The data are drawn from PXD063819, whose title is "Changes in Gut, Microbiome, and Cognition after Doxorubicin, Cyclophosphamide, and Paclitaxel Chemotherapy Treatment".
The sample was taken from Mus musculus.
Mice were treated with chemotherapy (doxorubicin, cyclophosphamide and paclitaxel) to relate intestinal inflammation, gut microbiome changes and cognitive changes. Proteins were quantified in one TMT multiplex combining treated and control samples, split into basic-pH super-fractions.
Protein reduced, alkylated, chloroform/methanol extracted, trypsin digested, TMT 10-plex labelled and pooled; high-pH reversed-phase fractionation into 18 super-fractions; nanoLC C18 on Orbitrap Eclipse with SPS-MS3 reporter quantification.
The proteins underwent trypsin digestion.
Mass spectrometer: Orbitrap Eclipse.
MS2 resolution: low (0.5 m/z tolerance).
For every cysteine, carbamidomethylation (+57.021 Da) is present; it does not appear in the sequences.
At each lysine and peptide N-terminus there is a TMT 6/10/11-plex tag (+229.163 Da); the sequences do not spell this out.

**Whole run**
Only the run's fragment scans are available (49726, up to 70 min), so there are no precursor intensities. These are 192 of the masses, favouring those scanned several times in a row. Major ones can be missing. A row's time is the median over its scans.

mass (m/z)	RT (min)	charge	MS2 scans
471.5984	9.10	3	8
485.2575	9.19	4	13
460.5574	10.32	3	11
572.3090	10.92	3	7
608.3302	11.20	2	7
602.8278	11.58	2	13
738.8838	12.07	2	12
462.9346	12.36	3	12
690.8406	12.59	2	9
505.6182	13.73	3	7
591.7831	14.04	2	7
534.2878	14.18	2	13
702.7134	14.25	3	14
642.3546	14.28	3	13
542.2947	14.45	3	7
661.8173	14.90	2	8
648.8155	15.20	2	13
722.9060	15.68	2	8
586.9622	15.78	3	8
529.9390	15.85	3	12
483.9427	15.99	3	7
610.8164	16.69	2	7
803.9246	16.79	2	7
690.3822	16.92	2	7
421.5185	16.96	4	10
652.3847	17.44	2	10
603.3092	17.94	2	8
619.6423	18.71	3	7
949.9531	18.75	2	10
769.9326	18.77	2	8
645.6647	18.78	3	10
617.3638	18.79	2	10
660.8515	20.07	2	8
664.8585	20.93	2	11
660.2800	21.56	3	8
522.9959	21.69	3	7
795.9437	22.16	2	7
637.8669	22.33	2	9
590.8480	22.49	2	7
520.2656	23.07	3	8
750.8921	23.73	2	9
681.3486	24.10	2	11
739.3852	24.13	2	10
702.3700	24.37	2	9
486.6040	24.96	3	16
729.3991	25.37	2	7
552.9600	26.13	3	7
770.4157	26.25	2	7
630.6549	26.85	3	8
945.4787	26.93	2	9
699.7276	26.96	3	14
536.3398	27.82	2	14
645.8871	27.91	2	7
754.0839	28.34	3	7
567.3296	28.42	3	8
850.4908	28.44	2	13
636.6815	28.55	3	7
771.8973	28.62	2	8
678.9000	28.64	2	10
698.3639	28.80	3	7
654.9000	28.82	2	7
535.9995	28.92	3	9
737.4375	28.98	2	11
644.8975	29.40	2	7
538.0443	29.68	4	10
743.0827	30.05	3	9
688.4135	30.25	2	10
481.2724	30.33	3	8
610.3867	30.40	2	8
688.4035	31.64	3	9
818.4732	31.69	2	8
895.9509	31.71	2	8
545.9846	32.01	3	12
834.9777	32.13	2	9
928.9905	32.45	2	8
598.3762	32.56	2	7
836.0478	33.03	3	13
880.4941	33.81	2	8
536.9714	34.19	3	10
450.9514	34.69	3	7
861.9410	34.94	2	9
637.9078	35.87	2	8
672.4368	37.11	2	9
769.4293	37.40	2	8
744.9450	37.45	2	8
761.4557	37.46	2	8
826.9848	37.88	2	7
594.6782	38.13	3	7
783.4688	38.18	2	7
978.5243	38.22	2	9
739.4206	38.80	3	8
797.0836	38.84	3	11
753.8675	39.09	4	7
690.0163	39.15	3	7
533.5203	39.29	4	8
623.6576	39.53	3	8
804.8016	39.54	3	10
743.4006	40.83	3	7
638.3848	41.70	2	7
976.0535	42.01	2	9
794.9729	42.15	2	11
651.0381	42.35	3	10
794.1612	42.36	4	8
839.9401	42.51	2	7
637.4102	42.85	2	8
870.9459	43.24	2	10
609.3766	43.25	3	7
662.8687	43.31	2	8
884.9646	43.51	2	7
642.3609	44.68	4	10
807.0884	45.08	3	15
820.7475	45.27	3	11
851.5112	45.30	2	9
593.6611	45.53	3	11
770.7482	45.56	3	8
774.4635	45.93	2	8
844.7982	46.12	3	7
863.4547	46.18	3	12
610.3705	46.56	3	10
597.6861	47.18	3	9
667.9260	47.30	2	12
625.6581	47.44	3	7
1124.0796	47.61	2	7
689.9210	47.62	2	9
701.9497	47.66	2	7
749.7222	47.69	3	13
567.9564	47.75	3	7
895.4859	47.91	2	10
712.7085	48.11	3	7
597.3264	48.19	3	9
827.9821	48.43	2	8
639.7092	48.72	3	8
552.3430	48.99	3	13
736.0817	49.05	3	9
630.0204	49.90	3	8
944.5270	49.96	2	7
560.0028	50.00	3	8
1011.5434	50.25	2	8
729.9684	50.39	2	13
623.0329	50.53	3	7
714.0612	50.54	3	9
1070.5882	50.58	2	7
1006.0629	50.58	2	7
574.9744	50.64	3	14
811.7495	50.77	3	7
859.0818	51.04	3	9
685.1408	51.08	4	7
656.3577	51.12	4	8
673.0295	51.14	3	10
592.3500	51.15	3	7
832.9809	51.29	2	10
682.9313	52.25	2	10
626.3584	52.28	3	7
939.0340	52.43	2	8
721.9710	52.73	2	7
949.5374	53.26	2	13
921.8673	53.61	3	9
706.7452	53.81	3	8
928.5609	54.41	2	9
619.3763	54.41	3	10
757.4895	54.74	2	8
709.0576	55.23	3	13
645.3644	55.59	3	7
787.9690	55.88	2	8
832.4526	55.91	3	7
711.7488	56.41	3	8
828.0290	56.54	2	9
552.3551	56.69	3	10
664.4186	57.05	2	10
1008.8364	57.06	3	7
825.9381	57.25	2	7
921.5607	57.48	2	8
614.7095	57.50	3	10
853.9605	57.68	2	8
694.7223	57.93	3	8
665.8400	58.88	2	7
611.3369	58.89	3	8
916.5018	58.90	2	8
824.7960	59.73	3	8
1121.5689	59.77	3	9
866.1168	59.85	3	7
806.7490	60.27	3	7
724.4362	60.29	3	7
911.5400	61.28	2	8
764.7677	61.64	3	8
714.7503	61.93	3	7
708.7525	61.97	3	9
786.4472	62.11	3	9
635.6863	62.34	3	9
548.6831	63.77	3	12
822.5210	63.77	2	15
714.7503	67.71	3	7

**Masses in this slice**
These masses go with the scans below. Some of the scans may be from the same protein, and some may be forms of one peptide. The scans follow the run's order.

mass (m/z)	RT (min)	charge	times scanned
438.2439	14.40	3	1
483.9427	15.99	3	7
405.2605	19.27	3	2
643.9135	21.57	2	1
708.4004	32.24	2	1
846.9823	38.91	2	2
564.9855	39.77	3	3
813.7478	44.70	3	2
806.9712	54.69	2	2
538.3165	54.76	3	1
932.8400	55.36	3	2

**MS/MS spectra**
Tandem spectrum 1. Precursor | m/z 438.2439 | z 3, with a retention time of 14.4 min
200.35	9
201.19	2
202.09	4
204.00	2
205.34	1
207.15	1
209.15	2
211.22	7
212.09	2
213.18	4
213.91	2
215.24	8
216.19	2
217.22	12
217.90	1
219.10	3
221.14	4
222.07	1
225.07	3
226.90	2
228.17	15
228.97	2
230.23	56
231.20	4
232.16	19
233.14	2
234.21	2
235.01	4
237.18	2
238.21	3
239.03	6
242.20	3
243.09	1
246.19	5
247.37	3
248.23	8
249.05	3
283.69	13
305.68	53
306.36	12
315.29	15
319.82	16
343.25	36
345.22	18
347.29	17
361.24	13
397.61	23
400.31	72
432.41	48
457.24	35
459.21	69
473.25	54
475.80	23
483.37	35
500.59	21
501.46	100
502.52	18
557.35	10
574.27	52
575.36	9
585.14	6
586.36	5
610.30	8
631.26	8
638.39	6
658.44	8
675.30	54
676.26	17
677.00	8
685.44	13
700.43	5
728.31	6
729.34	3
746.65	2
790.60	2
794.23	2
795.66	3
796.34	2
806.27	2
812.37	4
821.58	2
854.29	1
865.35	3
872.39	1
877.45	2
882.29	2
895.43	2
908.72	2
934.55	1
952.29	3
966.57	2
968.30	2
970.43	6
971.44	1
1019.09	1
Fragment matches: 501.46 b3 | 400.31 b2 | 459.21 y4 | 230.23 y4^2 | 473.25 a3 | 675.30 y6 | 574.27 y5 | 432.41 parent-18^3 | 343.25 b1 | 483.37 b3-18 | 457.24 y8^2 | 475.80 b7-18^2 | 232.16 y2 | 502.52 b3 M+1 | 345.22 y3 | 676.26 y6 M+1 | 319.82 b4^2 | 315.29 a1 | 361.24 b5-18^2 | 575.36 y5 M+1 | 970.43 y9 | 638.39 b4 | 812.37 y7 | 971.44 y9 M+1
Peptide call: LGTHTDNIGR, 0.99
From: E3 ubiquitin-protein ligase TRIM65 (Trim65, Q8BFW4)

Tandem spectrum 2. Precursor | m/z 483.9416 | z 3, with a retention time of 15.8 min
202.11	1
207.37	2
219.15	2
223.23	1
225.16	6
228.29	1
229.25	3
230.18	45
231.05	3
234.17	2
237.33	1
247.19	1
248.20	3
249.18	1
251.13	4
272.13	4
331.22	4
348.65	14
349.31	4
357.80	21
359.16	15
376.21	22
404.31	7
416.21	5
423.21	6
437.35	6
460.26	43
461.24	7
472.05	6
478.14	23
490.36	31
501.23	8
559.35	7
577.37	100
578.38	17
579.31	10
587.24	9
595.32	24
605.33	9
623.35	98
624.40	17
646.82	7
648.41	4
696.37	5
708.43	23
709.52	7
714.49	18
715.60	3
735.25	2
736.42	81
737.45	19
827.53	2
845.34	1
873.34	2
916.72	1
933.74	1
Fragment matches: 577.37 y3 | 623.35 b3 | 736.42 b4 | 460.26 b2 | 490.36 y2 | 595.32 a3 | 478.14 parent-18^3 | 708.43 a4 | 376.21 y1 | 357.80 y4^2 | 737.45 b4 M+1 | 714.49 y4 | 578.38 y3 M+1 | 624.40 b3 M+1 | 359.16 b1 | 348.65 y4-18^2 | 605.33 b3-18 | 559.35 y3-18 | 461.24 b2 M+1 | 437.35 b5^2 | 696.37 y4-18 | 331.22 a1 | 715.60 y4 M+1 | 827.53 y5
Peptide call: ETYLHSNK, 0.99
From: Serpin I2 (Serpini2, Q9JK88)

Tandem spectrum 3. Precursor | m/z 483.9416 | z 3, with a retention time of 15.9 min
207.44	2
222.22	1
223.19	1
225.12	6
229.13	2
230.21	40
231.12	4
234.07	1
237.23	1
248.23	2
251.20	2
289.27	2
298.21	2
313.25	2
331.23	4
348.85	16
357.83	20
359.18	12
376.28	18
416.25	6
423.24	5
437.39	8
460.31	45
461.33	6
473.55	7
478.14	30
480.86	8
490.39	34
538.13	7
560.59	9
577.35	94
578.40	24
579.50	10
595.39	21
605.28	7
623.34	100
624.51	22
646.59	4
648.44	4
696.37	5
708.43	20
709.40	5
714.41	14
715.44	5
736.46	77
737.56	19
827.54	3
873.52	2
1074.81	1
Same precursor as scan 2 and at about the same time. Shared peaks include scan 2's b4, b5^2, y1, y2, y3, y4, y4^2 and y5.
Fragment matches: 623.34 b3 | 577.35 y3 | 736.46 b4 | 460.31 b2 | 490.39 y2 | 478.14 parent-18^3 | 578.40 y3 M+1 | 624.51 b3 M+1 | 595.39 a3 | 708.43 a4 | 357.83 y4^2 | 737.56 b4 M+1 | 376.28 y1 | 348.85 y4-18^2 | 714.41 y4 | 359.18 b1 | 437.39 b5^2 | 480.86 b6^2 | 605.28 b3-18 | 461.33 b2 M+1 | 715.44 y4 M+1 | 696.37 y4-18 | 331.23 a1 | 827.54 y5 | 873.52 b5
Peptide call: ETYLHSNK, 0.99
From: Serpin I2 (Serpini2, Q9JK88)

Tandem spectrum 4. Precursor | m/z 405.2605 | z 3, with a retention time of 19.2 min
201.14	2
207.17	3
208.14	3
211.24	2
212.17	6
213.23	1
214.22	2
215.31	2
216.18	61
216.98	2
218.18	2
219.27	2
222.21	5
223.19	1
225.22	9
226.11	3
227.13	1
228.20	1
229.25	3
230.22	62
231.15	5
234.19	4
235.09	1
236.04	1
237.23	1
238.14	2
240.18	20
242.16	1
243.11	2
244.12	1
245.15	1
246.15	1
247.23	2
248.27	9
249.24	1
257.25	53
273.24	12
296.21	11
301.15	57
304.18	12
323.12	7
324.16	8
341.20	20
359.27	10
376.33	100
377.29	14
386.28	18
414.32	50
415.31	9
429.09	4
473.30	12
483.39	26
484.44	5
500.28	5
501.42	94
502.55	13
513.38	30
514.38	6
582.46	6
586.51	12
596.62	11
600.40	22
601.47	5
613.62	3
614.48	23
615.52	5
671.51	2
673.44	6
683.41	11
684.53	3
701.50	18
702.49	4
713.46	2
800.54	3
Fragment matches: 376.33 y1 | 501.42 b3 | 301.15 b1 or y3^2 | 257.25 y2^2 | 414.32 b2 | 513.38 y2 | 483.39 b3-18 | 614.48 b4 | 600.40 y3 | 386.28 a2 | 701.50 b5 | 377.29 y1 M+1 | 502.55 b3 M+1 | 273.24 a1 | 473.30 a3 | 359.27 y1-17 | 415.31 b2 M+1 | 514.38 y2 M+1 | 582.46 y3-18 | 484.44 b3-18 M+1 | 601.47 y3 M+1 | 615.52 b4 M+1 | 702.49 b5 M+1 | 800.54 y5
Peptide call: AISLSHK, 0.99
From: Serpin I2 (Serpini2, Q9JK88)

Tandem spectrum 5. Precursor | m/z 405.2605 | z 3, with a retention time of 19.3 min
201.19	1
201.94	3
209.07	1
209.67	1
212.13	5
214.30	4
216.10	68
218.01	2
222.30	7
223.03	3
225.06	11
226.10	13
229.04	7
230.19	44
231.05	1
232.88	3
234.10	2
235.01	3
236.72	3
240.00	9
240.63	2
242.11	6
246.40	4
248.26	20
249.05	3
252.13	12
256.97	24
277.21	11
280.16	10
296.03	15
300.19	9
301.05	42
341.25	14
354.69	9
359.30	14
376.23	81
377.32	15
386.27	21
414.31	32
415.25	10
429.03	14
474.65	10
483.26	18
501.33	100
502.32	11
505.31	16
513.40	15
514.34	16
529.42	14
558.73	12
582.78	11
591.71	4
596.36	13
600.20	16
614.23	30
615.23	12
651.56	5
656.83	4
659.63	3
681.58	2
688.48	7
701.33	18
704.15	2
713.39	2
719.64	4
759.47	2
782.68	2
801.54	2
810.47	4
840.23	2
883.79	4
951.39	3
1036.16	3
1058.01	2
The same precursor as scan 4 and at about the same time. The peaks in common include that scan's b2, b3, b4, b5, y1, y2 and y3.
Fragment matches: 501.33 b3 | 376.23 y1 | 301.05 b1 | 414.31 b2 | 614.23 b4 | 386.27 a2 | 483.26 b3-18 | 701.33 b5 | 600.20 y3 | 377.32 y1 M+1 | 513.40 y2 | 596.36 b4-18 | 615.23 b4 M+1 | 502.32 b3 M+1 | 415.25 b2 M+1 | 713.39 y4
Peptide call: AISLSHK, 0.99
From: Serpin I2 (Serpini2, Q9JK88)

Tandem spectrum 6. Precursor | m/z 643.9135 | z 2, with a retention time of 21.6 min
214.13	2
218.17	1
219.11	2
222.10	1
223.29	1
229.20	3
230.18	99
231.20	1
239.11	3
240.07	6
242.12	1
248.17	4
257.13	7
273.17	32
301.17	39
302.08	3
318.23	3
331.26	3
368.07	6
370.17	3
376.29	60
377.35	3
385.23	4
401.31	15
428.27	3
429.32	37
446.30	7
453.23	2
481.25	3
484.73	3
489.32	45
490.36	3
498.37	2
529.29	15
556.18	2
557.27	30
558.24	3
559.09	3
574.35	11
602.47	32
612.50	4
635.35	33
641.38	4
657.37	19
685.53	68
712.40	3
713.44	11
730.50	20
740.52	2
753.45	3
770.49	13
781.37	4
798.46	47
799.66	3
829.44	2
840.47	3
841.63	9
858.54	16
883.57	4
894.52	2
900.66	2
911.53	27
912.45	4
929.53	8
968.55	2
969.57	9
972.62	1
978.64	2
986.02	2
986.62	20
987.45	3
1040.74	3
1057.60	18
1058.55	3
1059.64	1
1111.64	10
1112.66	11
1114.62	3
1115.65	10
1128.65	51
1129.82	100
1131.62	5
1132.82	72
Fragment matches: 685.53 b4 | 376.29 y1 | 798.46 b5 | 489.32 y2 | 301.17 b1 | 429.32 b2 | 273.17 a1 | 602.47 y3 | 557.27 b3 | 911.53 b6 | 986.62 y6 | 730.50 y4 | 657.37 a4 | 858.54 y5 | 529.29 a3 | 401.31 a2 | 770.49 a5 | 713.44 y4-17 | 969.57 y6-17 | 841.63 y5-17 | 912.45 b6 M+1 | 883.57 a6 | 781.37 b5-17 | 558.24 b3 M+1 | 377.35 y1 M+1 | 987.45 y6 M+1 | 799.66 b5 M+1 | 490.36 y2 M+1 | 894.52 b6-17
Peptide call: AQQQILK, 0.99
From: Serpin I2 (Serpini2, Q9JK88)

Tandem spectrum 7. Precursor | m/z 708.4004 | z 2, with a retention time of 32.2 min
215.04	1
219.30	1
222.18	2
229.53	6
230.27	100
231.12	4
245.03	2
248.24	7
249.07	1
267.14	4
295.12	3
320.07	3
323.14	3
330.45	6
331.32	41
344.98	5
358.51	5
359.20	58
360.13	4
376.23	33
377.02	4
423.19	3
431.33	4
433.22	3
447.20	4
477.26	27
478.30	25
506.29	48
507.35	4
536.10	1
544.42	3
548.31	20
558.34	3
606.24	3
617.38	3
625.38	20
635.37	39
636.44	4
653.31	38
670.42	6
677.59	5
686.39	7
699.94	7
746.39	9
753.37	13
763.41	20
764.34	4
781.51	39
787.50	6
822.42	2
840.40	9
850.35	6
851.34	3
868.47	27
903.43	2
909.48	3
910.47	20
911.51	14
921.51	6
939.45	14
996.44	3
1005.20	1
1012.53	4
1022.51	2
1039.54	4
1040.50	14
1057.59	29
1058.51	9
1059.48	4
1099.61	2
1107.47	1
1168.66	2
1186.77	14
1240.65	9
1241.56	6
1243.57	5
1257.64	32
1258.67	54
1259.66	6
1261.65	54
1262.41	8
Fragment matches: 359.20 b1 | 506.29 b2 | 331.32 a1 | 635.37 y4 | 781.51 b4 | 653.31 b3 | 376.23 y1 | 1057.59 y7 | 477.26 y2 | 868.47 b5 | 910.47 y6 | 625.38 a3 | 548.31 y3 | 763.41 y5 | 1040.50 b7 | 939.45 b6 | 911.51 y6 M+1 | 753.37 a4 | 746.39 y5-17 | 1058.51 y7 M+1 | 840.40 a5 | 850.35 b5-18 | 921.51 b6-18 | 636.44 y4 M+1 | 507.35 b2 M+1 | 1039.54 y7-18 | 1012.53 a7 | 360.13 b1 M+1 | 617.38 y4-18 | 1022.51 b7-18
Peptide call: EFFQSATK, 0.99
From: Serpin I2 (Serpini2, Q9JK88)

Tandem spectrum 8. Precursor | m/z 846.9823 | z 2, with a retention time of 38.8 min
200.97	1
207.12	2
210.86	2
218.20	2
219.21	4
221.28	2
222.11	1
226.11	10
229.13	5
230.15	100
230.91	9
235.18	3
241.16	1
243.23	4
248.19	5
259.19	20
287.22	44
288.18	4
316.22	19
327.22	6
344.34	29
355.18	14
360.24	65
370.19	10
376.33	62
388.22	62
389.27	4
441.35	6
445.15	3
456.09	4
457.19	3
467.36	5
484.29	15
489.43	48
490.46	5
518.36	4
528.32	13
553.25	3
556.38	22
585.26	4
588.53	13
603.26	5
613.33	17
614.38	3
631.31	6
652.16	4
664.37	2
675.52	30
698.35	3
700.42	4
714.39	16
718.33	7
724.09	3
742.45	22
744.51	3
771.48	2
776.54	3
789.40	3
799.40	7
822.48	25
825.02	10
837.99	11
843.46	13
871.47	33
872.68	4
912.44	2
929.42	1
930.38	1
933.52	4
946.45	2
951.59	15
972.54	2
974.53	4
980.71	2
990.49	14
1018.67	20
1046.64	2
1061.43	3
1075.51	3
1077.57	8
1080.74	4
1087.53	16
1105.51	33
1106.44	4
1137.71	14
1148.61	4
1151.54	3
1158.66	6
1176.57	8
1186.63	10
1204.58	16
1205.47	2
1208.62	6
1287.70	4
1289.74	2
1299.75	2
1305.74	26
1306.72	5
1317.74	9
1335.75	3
Fragment matches: 360.24 a2 | 388.22 b2 | 376.33 y1 | 489.43 y2 | 287.22 b1 | 871.47 b7 | 1105.51 b9 | 675.52 y4 | 1305.74 y10 | 822.48 y5 | 556.38 b4 | 742.45 b6 | 1018.67 b8 | 259.19 a1 | 613.33 b5 | 1204.58 b10 | 714.39 a6 | 1087.53 b9-18 | 951.59 y6 | 1137.71 y8 | 528.32 a4 | 588.53 y3 | 843.46 a7 | 837.99 parent-18^2 | 1186.63 b10-18 | 370.19 b2-18 | 1317.74 b11 | 1077.57 a9 | 1208.62 y9 | 1306.72 y10 M+1 | 490.46 y2 M+1 | 1080.74 y7 | 389.27 b2 M+1 | 1287.70 y10-18 | 933.52 y6-18 | 1106.44 b9 M+1 | 614.38 b5 M+1 | 1289.74 a11 | 1205.47 b10 M+1 | 1299.75 b11-18
Peptide call: GTPAGEEFSVLK, 0.99
From: Serpin I2 (Serpini2, Q9JK88)

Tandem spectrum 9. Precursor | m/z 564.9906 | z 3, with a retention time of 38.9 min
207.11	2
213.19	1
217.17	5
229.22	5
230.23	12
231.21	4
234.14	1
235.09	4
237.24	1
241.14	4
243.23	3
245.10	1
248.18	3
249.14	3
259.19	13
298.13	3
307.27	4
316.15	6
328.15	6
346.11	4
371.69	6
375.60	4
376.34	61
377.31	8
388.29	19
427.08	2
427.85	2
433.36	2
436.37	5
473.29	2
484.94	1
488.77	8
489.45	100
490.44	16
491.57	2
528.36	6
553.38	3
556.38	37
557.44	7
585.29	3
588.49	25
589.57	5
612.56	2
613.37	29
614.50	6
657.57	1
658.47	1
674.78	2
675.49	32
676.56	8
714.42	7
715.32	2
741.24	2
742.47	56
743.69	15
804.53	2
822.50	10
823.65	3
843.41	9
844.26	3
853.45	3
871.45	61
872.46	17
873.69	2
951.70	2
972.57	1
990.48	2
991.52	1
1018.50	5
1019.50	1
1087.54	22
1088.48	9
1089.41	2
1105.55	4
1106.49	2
The same neutral mass as scan 8, at another charge and at about the same time. Shared peaks include that scan's b8, b9, y1, y2, y3, y4, y5 and y6.
Fragment matches: 489.45 y2 | 871.45 b7 | 376.34 y1 | 742.47 b6 | 556.38 b4 | 675.49 y4 | 613.37 b5 | 588.49 y3 | 1087.54 b9-18 | 388.29 b2 | 872.46 b7 M+1 | 490.44 y2 M+1 | 259.19 a1 | 822.50 y5 | 1088.48 b9-18 M+1 | 377.31 y1 M+1 | 676.56 y4 M+1 | 557.44 b4 M+1 | 614.50 b5 M+1 | 528.36 a4 | 371.69 b6^2 | 1018.50 b8 | 589.57 y3 M+1 | 436.37 b7^2 | 1105.55 b9 | 823.65 y5 M+1 | 853.45 b7-18 | 553.38 b9^2 | 951.70 y6 | 804.53 y5-18 | 1106.49 b9 M+1 | 1019.50 b8 M+1
Peptide call: GTPAGEEFSVLK, 0.99
From: Serpin I2 (Serpini2, Q9JK88)

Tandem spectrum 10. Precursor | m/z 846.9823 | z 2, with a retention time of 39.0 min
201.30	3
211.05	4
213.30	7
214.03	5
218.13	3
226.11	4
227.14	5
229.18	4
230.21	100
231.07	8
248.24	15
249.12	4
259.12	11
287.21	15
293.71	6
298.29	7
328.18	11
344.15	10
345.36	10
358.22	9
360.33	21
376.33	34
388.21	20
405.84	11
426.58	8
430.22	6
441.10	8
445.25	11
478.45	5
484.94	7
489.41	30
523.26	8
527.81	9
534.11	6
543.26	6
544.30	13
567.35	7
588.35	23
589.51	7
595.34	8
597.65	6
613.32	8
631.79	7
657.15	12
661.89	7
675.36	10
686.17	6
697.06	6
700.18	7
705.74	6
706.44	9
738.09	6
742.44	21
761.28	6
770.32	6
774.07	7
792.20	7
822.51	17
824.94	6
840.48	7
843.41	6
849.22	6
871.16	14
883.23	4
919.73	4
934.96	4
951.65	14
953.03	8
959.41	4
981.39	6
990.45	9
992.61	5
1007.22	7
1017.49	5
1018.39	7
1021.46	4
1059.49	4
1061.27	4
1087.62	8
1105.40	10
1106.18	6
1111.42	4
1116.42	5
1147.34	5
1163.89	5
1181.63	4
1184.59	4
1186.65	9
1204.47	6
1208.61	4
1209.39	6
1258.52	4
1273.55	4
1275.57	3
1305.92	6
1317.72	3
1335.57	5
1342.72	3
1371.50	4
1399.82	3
Same precursor as scan 8 and at about the same time. The peaks in common include that scan's b11, y1, y2, y3, y4, y5, y6 and y9.
Fragment matches: 376.33 y1 | 489.41 y2 | 588.35 y3 | 742.44 b6 | 360.33 a2 | 388.21 b2 | 822.51 y5 | 287.21 b1 | 951.65 y6 | 259.12 a1 | 675.36 y4 | 1105.40 b9 | 358.22 y1-18 | 990.45 a8 | 1186.65 b10-18 | 613.32 b5 | 1087.62 b9-18 | 595.34 b5-18 | 589.51 y3 M+1 | 1018.39 b8 | 1204.47 b10 | 1208.61 y9 | 1317.72 b11
Peptide call: GTPAGEEFSVLK, 0.99
From: Serpin I2 (Serpini2, Q9JK88)

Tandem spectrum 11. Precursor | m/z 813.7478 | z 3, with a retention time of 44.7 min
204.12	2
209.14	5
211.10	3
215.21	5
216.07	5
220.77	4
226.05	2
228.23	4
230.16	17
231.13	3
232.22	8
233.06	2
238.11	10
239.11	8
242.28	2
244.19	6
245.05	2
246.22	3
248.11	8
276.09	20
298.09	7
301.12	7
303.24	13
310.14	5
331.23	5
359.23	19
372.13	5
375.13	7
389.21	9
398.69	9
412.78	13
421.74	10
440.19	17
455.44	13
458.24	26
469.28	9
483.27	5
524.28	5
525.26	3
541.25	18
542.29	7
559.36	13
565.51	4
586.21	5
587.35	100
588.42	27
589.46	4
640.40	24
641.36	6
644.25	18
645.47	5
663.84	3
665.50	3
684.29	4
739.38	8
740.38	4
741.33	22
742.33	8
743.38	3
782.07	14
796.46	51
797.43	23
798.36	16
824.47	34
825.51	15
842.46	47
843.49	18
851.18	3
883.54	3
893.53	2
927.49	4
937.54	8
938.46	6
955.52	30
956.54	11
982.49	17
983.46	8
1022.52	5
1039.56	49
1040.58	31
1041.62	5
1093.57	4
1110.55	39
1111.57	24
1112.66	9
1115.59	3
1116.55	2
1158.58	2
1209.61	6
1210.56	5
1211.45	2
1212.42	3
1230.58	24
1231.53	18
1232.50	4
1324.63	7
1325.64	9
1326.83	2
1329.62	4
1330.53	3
Fragment matches: 587.35 b3 | 796.46 y8 | 1039.56 y10 | 842.46 b6 | 1110.55 y11 | 824.47 b6-18 | 1040.58 y10 M+1 | 955.52 b7 | 588.42 b3 M+1 | 458.24 b2 | 1111.57 y11 M+1 | 1230.58 b9 | 640.40 y6 | 797.43 y8 M+1 | 741.33 b5 | 359.23 b1 | 541.25 y5 | 843.49 b6 M+1 | 1231.53 b9 M+1 | 982.49 y9 | 440.19 y4 | 825.51 b6-18 M+1 | 559.36 a3 | 303.24 y3 | 956.54 b7 M+1 | 421.74 b6^2 | 398.69 y8^2 | 742.33 b5 M+1 | 983.46 y9 M+1 | 937.54 b7-18 | 232.22 y2 | 739.38 y7 | 1324.63 y13 | 542.29 y5 M+1 | 1209.61 y12 | 641.36 y6 M+1 | 938.46 b7-18 M+1 | 331.23 a1 | 1210.56 y12 M+1 | 1022.52 y10-17 | 524.28 y5-17 | 740.38 y7 M+1 | 1329.62 b10 | 1093.57 y11-17 | 684.29 b4 | 1115.59 b8 | 1330.53 b10 M+1 | 665.50 b10^2 | 1116.55 b8 M+1
Peptide call: EVEPGTLCDVAGWGVVTHAGR, 0.99
From: Complement factor D (Cfd, P03953)

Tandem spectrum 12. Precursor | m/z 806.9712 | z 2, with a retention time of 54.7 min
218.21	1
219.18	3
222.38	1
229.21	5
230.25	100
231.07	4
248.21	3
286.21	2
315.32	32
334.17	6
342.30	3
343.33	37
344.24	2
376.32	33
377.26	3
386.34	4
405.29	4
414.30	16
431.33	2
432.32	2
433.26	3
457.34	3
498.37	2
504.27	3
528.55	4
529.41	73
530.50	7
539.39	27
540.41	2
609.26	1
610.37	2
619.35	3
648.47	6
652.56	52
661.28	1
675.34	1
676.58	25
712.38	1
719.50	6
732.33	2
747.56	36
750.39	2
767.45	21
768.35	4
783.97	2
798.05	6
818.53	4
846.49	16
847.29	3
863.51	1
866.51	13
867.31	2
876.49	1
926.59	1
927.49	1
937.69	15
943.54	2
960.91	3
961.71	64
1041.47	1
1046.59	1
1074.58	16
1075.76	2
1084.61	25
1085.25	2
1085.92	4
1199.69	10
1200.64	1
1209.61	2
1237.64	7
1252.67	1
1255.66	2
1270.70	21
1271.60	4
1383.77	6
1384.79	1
Fragment matches: 529.41 b3 | 961.71 b7 | 652.56 y3 | 343.33 b1 | 747.56 b5 | 376.32 y1 | 315.32 a1 | 539.39 y2 | 1084.61 y7 | 676.58 b4 | 1270.70 y9 | 767.45 y4 | 1074.58 b8 | 414.30 b2 | 846.49 b6 | 937.69 y6 | 866.51 y5 | 1199.69 y8 | 530.50 b3 M+1 | 1237.64 b9 | 648.47 a4 | 719.50 a5 | 798.05 parent-18^2 | 386.34 a2 | 768.35 y4 M+1 | 1271.60 y9 M+1 | 818.53 a6 | 377.26 y1 M+1 | 847.29 b6 M+1 | 1075.76 b8 M+1 | 750.39 y4-17 | 540.41 y2 M+1 | 1200.64 y8 M+1
Peptide call: IADFAVDLYK, 0.99
From: Serpin I2 (Serpini2, Q9JK88)

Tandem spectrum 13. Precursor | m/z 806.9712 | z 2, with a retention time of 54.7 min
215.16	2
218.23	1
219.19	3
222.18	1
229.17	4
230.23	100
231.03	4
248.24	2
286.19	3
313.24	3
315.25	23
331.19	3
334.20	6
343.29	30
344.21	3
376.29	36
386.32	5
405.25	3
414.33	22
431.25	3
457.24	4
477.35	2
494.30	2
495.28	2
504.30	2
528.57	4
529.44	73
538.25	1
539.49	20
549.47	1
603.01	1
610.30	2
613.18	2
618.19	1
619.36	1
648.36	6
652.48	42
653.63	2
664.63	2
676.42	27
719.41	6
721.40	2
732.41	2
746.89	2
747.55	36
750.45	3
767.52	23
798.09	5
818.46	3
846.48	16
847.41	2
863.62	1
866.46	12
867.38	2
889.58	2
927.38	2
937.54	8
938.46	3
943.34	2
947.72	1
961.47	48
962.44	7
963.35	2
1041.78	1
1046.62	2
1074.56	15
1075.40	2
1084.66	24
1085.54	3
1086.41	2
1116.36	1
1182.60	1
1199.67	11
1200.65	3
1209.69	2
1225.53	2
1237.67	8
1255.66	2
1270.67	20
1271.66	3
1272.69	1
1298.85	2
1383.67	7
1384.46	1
The same precursor as scan 12 and at about the same time. Shared peaks include scan 12's y2, y3, y4, y5, y6, y7, y8 and y9.
Fragment matches: 529.44 b3 | 961.47 b7 | 652.48 y3 | 376.29 y1 | 747.55 b5 | 343.29 b1 | 676.42 b4 | 1084.66 y7 | 315.25 a1 | 767.52 y4 | 414.33 b2 | 539.49 y2 | 1270.67 y9 | 846.48 b6 | 1074.56 b8 | 866.46 y5 | 1199.67 y8 | 1237.67 b9 | 937.54 y6 | 962.44 b7 M+1 | 648.36 a4 | 719.41 a5 | 386.32 a2 | 798.09 parent-18^2 | 750.45 y4-17 | 1271.66 y9 M+1 | 1085.54 y7 M+1 | 1200.65 y8 M+1 | 938.46 y6 M+1 | 1209.69 a9 | 653.63 y3 M+1 | 867.38 y5 M+1 | 847.41 b6 M+1 | 1075.40 b8 M+1
Peptide call: IADFAVDLYK, 0.99
From: Serpin I2 (Serpini2, Q9JK88)

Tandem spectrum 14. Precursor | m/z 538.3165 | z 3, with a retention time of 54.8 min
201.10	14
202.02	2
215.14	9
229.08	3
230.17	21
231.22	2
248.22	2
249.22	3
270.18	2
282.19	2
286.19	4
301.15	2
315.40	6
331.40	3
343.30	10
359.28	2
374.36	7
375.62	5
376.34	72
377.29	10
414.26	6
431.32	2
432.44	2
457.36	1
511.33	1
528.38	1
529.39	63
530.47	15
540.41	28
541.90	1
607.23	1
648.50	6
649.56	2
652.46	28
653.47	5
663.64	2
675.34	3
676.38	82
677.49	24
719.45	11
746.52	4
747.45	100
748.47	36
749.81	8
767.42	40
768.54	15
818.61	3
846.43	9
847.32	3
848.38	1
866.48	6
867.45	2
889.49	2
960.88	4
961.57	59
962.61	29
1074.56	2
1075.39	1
The same neutral mass as scan 12, at another charge and at about the same time. Shared peaks include scan 12's b5, b6, b7, b8, y1, y3, y4 and y5.
Fragment matches: 747.45 b5 | 676.38 b4 | 376.34 y1 | 529.39 b3 | 961.57 b7 | 767.42 y4 | 748.47 b5 M+1 | 962.61 b7 M+1 | 652.46 y3 | 677.49 b4 M+1 | 530.47 b3 M+1 | 768.54 y4 M+1 | 719.45 a5 | 343.30 b1 | 377.29 y1 M+1 | 846.43 b6 | 374.36 b5^2 | 414.26 b2 | 648.50 a4 | 866.48 y5 | 315.40 a1 | 653.47 y3 M+1 | 847.32 b6 M+1 | 270.18 y2^2 | 359.28 y1-17 | 1074.56 b8 | 867.45 y5 M+1 | 1075.39 b8 M+1
Peptide call: IADFAVDLYK, 0.99
From: Serpin I2 (Serpini2, Q9JK88)

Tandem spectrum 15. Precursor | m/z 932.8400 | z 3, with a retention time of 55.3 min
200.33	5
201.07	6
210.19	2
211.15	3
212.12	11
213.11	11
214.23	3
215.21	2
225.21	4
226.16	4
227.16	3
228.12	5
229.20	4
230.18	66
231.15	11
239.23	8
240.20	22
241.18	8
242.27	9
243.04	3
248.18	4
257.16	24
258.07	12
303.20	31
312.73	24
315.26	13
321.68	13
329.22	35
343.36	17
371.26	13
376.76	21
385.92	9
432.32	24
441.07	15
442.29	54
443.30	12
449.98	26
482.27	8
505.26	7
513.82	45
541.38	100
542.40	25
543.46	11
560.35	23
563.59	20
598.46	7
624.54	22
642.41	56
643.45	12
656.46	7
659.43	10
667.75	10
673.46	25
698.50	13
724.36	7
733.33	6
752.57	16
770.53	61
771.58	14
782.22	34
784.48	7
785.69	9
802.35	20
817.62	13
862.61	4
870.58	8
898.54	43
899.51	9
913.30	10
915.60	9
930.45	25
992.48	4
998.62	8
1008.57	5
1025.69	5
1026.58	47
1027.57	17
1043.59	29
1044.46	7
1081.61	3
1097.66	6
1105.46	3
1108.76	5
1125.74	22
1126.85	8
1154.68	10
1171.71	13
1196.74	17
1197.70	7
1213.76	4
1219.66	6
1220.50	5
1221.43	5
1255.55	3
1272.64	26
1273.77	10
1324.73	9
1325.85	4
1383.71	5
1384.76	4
Fragment matches: 541.38 b3 | 770.53 b5 | 642.41 b4 | 442.29 b2 | 1026.58 b7 | 513.82 b7^2 | 898.54 b6 | 329.22 b1 | 303.20 y2 | 1043.59 y8 | 1272.64 y10 | 542.40 b3 M+1 | 673.46 y5 | 930.45 y7 | 432.32 y3 | 560.35 y4 | 1125.74 b8 | 802.35 y6 | 1027.57 b7 M+1 | 1196.74 b9 | 752.57 b5-18 | 771.58 b5 M+1 | 698.50 b11^2 | 1171.71 y9 | 443.30 b2 M+1 | 643.45 b4 M+1 | 1273.77 y10 M+1 | 1324.73 b10 | 899.51 b6 M+1 | 870.58 a6 | 1126.85 b8 M+1 | 784.48 y6-18 | 1197.70 b9 M+1 | 1044.46 y8 M+1 | 1097.66 a8 | 1383.71 y11-18 | 1008.57 b7-18 | 1384.76 y11-18 M+1 | 1325.85 b10 M+1
Peptide call: VLVTQQQVAQAETQLQELQEQR, 0.99
From: E3 ubiquitin-protein ligase TRIM65 (Trim65, Q8BFW4)

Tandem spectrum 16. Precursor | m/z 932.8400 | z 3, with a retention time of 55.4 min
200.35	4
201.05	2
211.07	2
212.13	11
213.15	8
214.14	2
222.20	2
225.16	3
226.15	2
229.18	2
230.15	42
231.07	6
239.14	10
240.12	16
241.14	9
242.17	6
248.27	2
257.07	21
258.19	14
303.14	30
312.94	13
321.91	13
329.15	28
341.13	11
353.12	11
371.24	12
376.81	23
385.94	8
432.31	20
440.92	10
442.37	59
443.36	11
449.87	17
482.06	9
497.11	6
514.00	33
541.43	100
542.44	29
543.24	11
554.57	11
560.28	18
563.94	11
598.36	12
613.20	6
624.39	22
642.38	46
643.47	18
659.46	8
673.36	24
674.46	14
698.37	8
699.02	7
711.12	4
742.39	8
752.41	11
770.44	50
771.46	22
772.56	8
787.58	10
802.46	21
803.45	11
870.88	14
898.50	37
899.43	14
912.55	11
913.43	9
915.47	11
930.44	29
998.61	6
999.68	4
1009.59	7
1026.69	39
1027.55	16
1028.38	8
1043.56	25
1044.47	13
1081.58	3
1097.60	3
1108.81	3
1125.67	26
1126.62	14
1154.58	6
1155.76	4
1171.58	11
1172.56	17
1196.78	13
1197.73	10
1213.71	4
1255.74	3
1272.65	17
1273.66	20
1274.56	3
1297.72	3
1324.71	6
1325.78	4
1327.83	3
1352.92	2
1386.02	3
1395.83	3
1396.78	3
The same precursor as scan 15 and at about the same time. Shared peaks include scan 15's y3, y4, y5, y6, y7, y8, y9 and y10.
Fragment matches: 541.43 b3 | 442.37 b2 | 770.44 b5 | 642.38 b4 | 1026.69 b7 | 898.50 b6 | 514.00 b7^2 | 303.14 y2 | 542.44 b3 M+1 | 930.44 y7 | 329.15 b1 | 1125.67 b8 | 1043.56 y8 | 673.36 y5 | 624.39 b4-18 | 771.46 b5 M+1 | 802.46 y6 | 432.31 y3 | 643.47 b4 M+1 | 560.28 y4 | 1272.65 y10 | 1027.55 b7 M+1 | 899.43 b6 M+1 | 1126.62 b8 M+1 | 1196.78 b9 | 1044.47 y8 M+1 | 1171.58 y9 | 803.45 y6 M+1 | 443.36 b2 M+1 | 752.41 b5-18 | 1197.73 b9 M+1 | 698.37 b11^2 | 1009.59 b7-17 | 1154.58 y9-17 | 1324.71 b10 | 1325.78 b10 M+1 | 1155.76 y9-17 M+1 | 1395.83 b11 | 1396.78 b11 M+1
Peptide call: VLVTQQQVAQAETQLQELQEQR, 0.99
From: E3 ubiquitin-protein ligase TRIM65 (Trim65, Q8BFW4)

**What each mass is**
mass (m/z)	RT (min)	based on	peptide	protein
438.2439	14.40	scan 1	LGTHTDNIGR	Trim65
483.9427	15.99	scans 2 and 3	ETYLHSNK	Serpini2
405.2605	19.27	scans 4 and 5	AISLSHK	Serpini2
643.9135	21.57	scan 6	AQQQILK	Serpini2
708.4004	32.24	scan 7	EFFQSATK	Serpini2
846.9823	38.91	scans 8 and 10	GTPAGEEFSVLK	Serpini2
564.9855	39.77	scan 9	GTPAGEEFSVLK	Serpini2
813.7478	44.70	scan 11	EVEPGTLCDVAGWGVVTHAGR	Cfd
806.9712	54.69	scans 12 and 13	IADFAVDLYK	Serpini2
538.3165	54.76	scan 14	IADFAVDLYK	Serpini2
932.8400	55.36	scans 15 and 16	VLVTQQQVAQAETQLQELQEQR	Trim65

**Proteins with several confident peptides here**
- Scans 1, 15 and 16: 2 peptides of E3 ubiquitin-protein ligase TRIM65 (Trim65, Q8BFW4). These scans cover residues 147-168 and 412-421 of its 522 residues.
- Scans 2, 3, 4, 5, 6, 7, 8, 9, 10, 12, 13 and 14: 6 peptides of Serpin I2 (Serpini2, Q9JK88). These scans cover residues 26-42, 67-73, 79-90 and 121-136 of its 405 residues.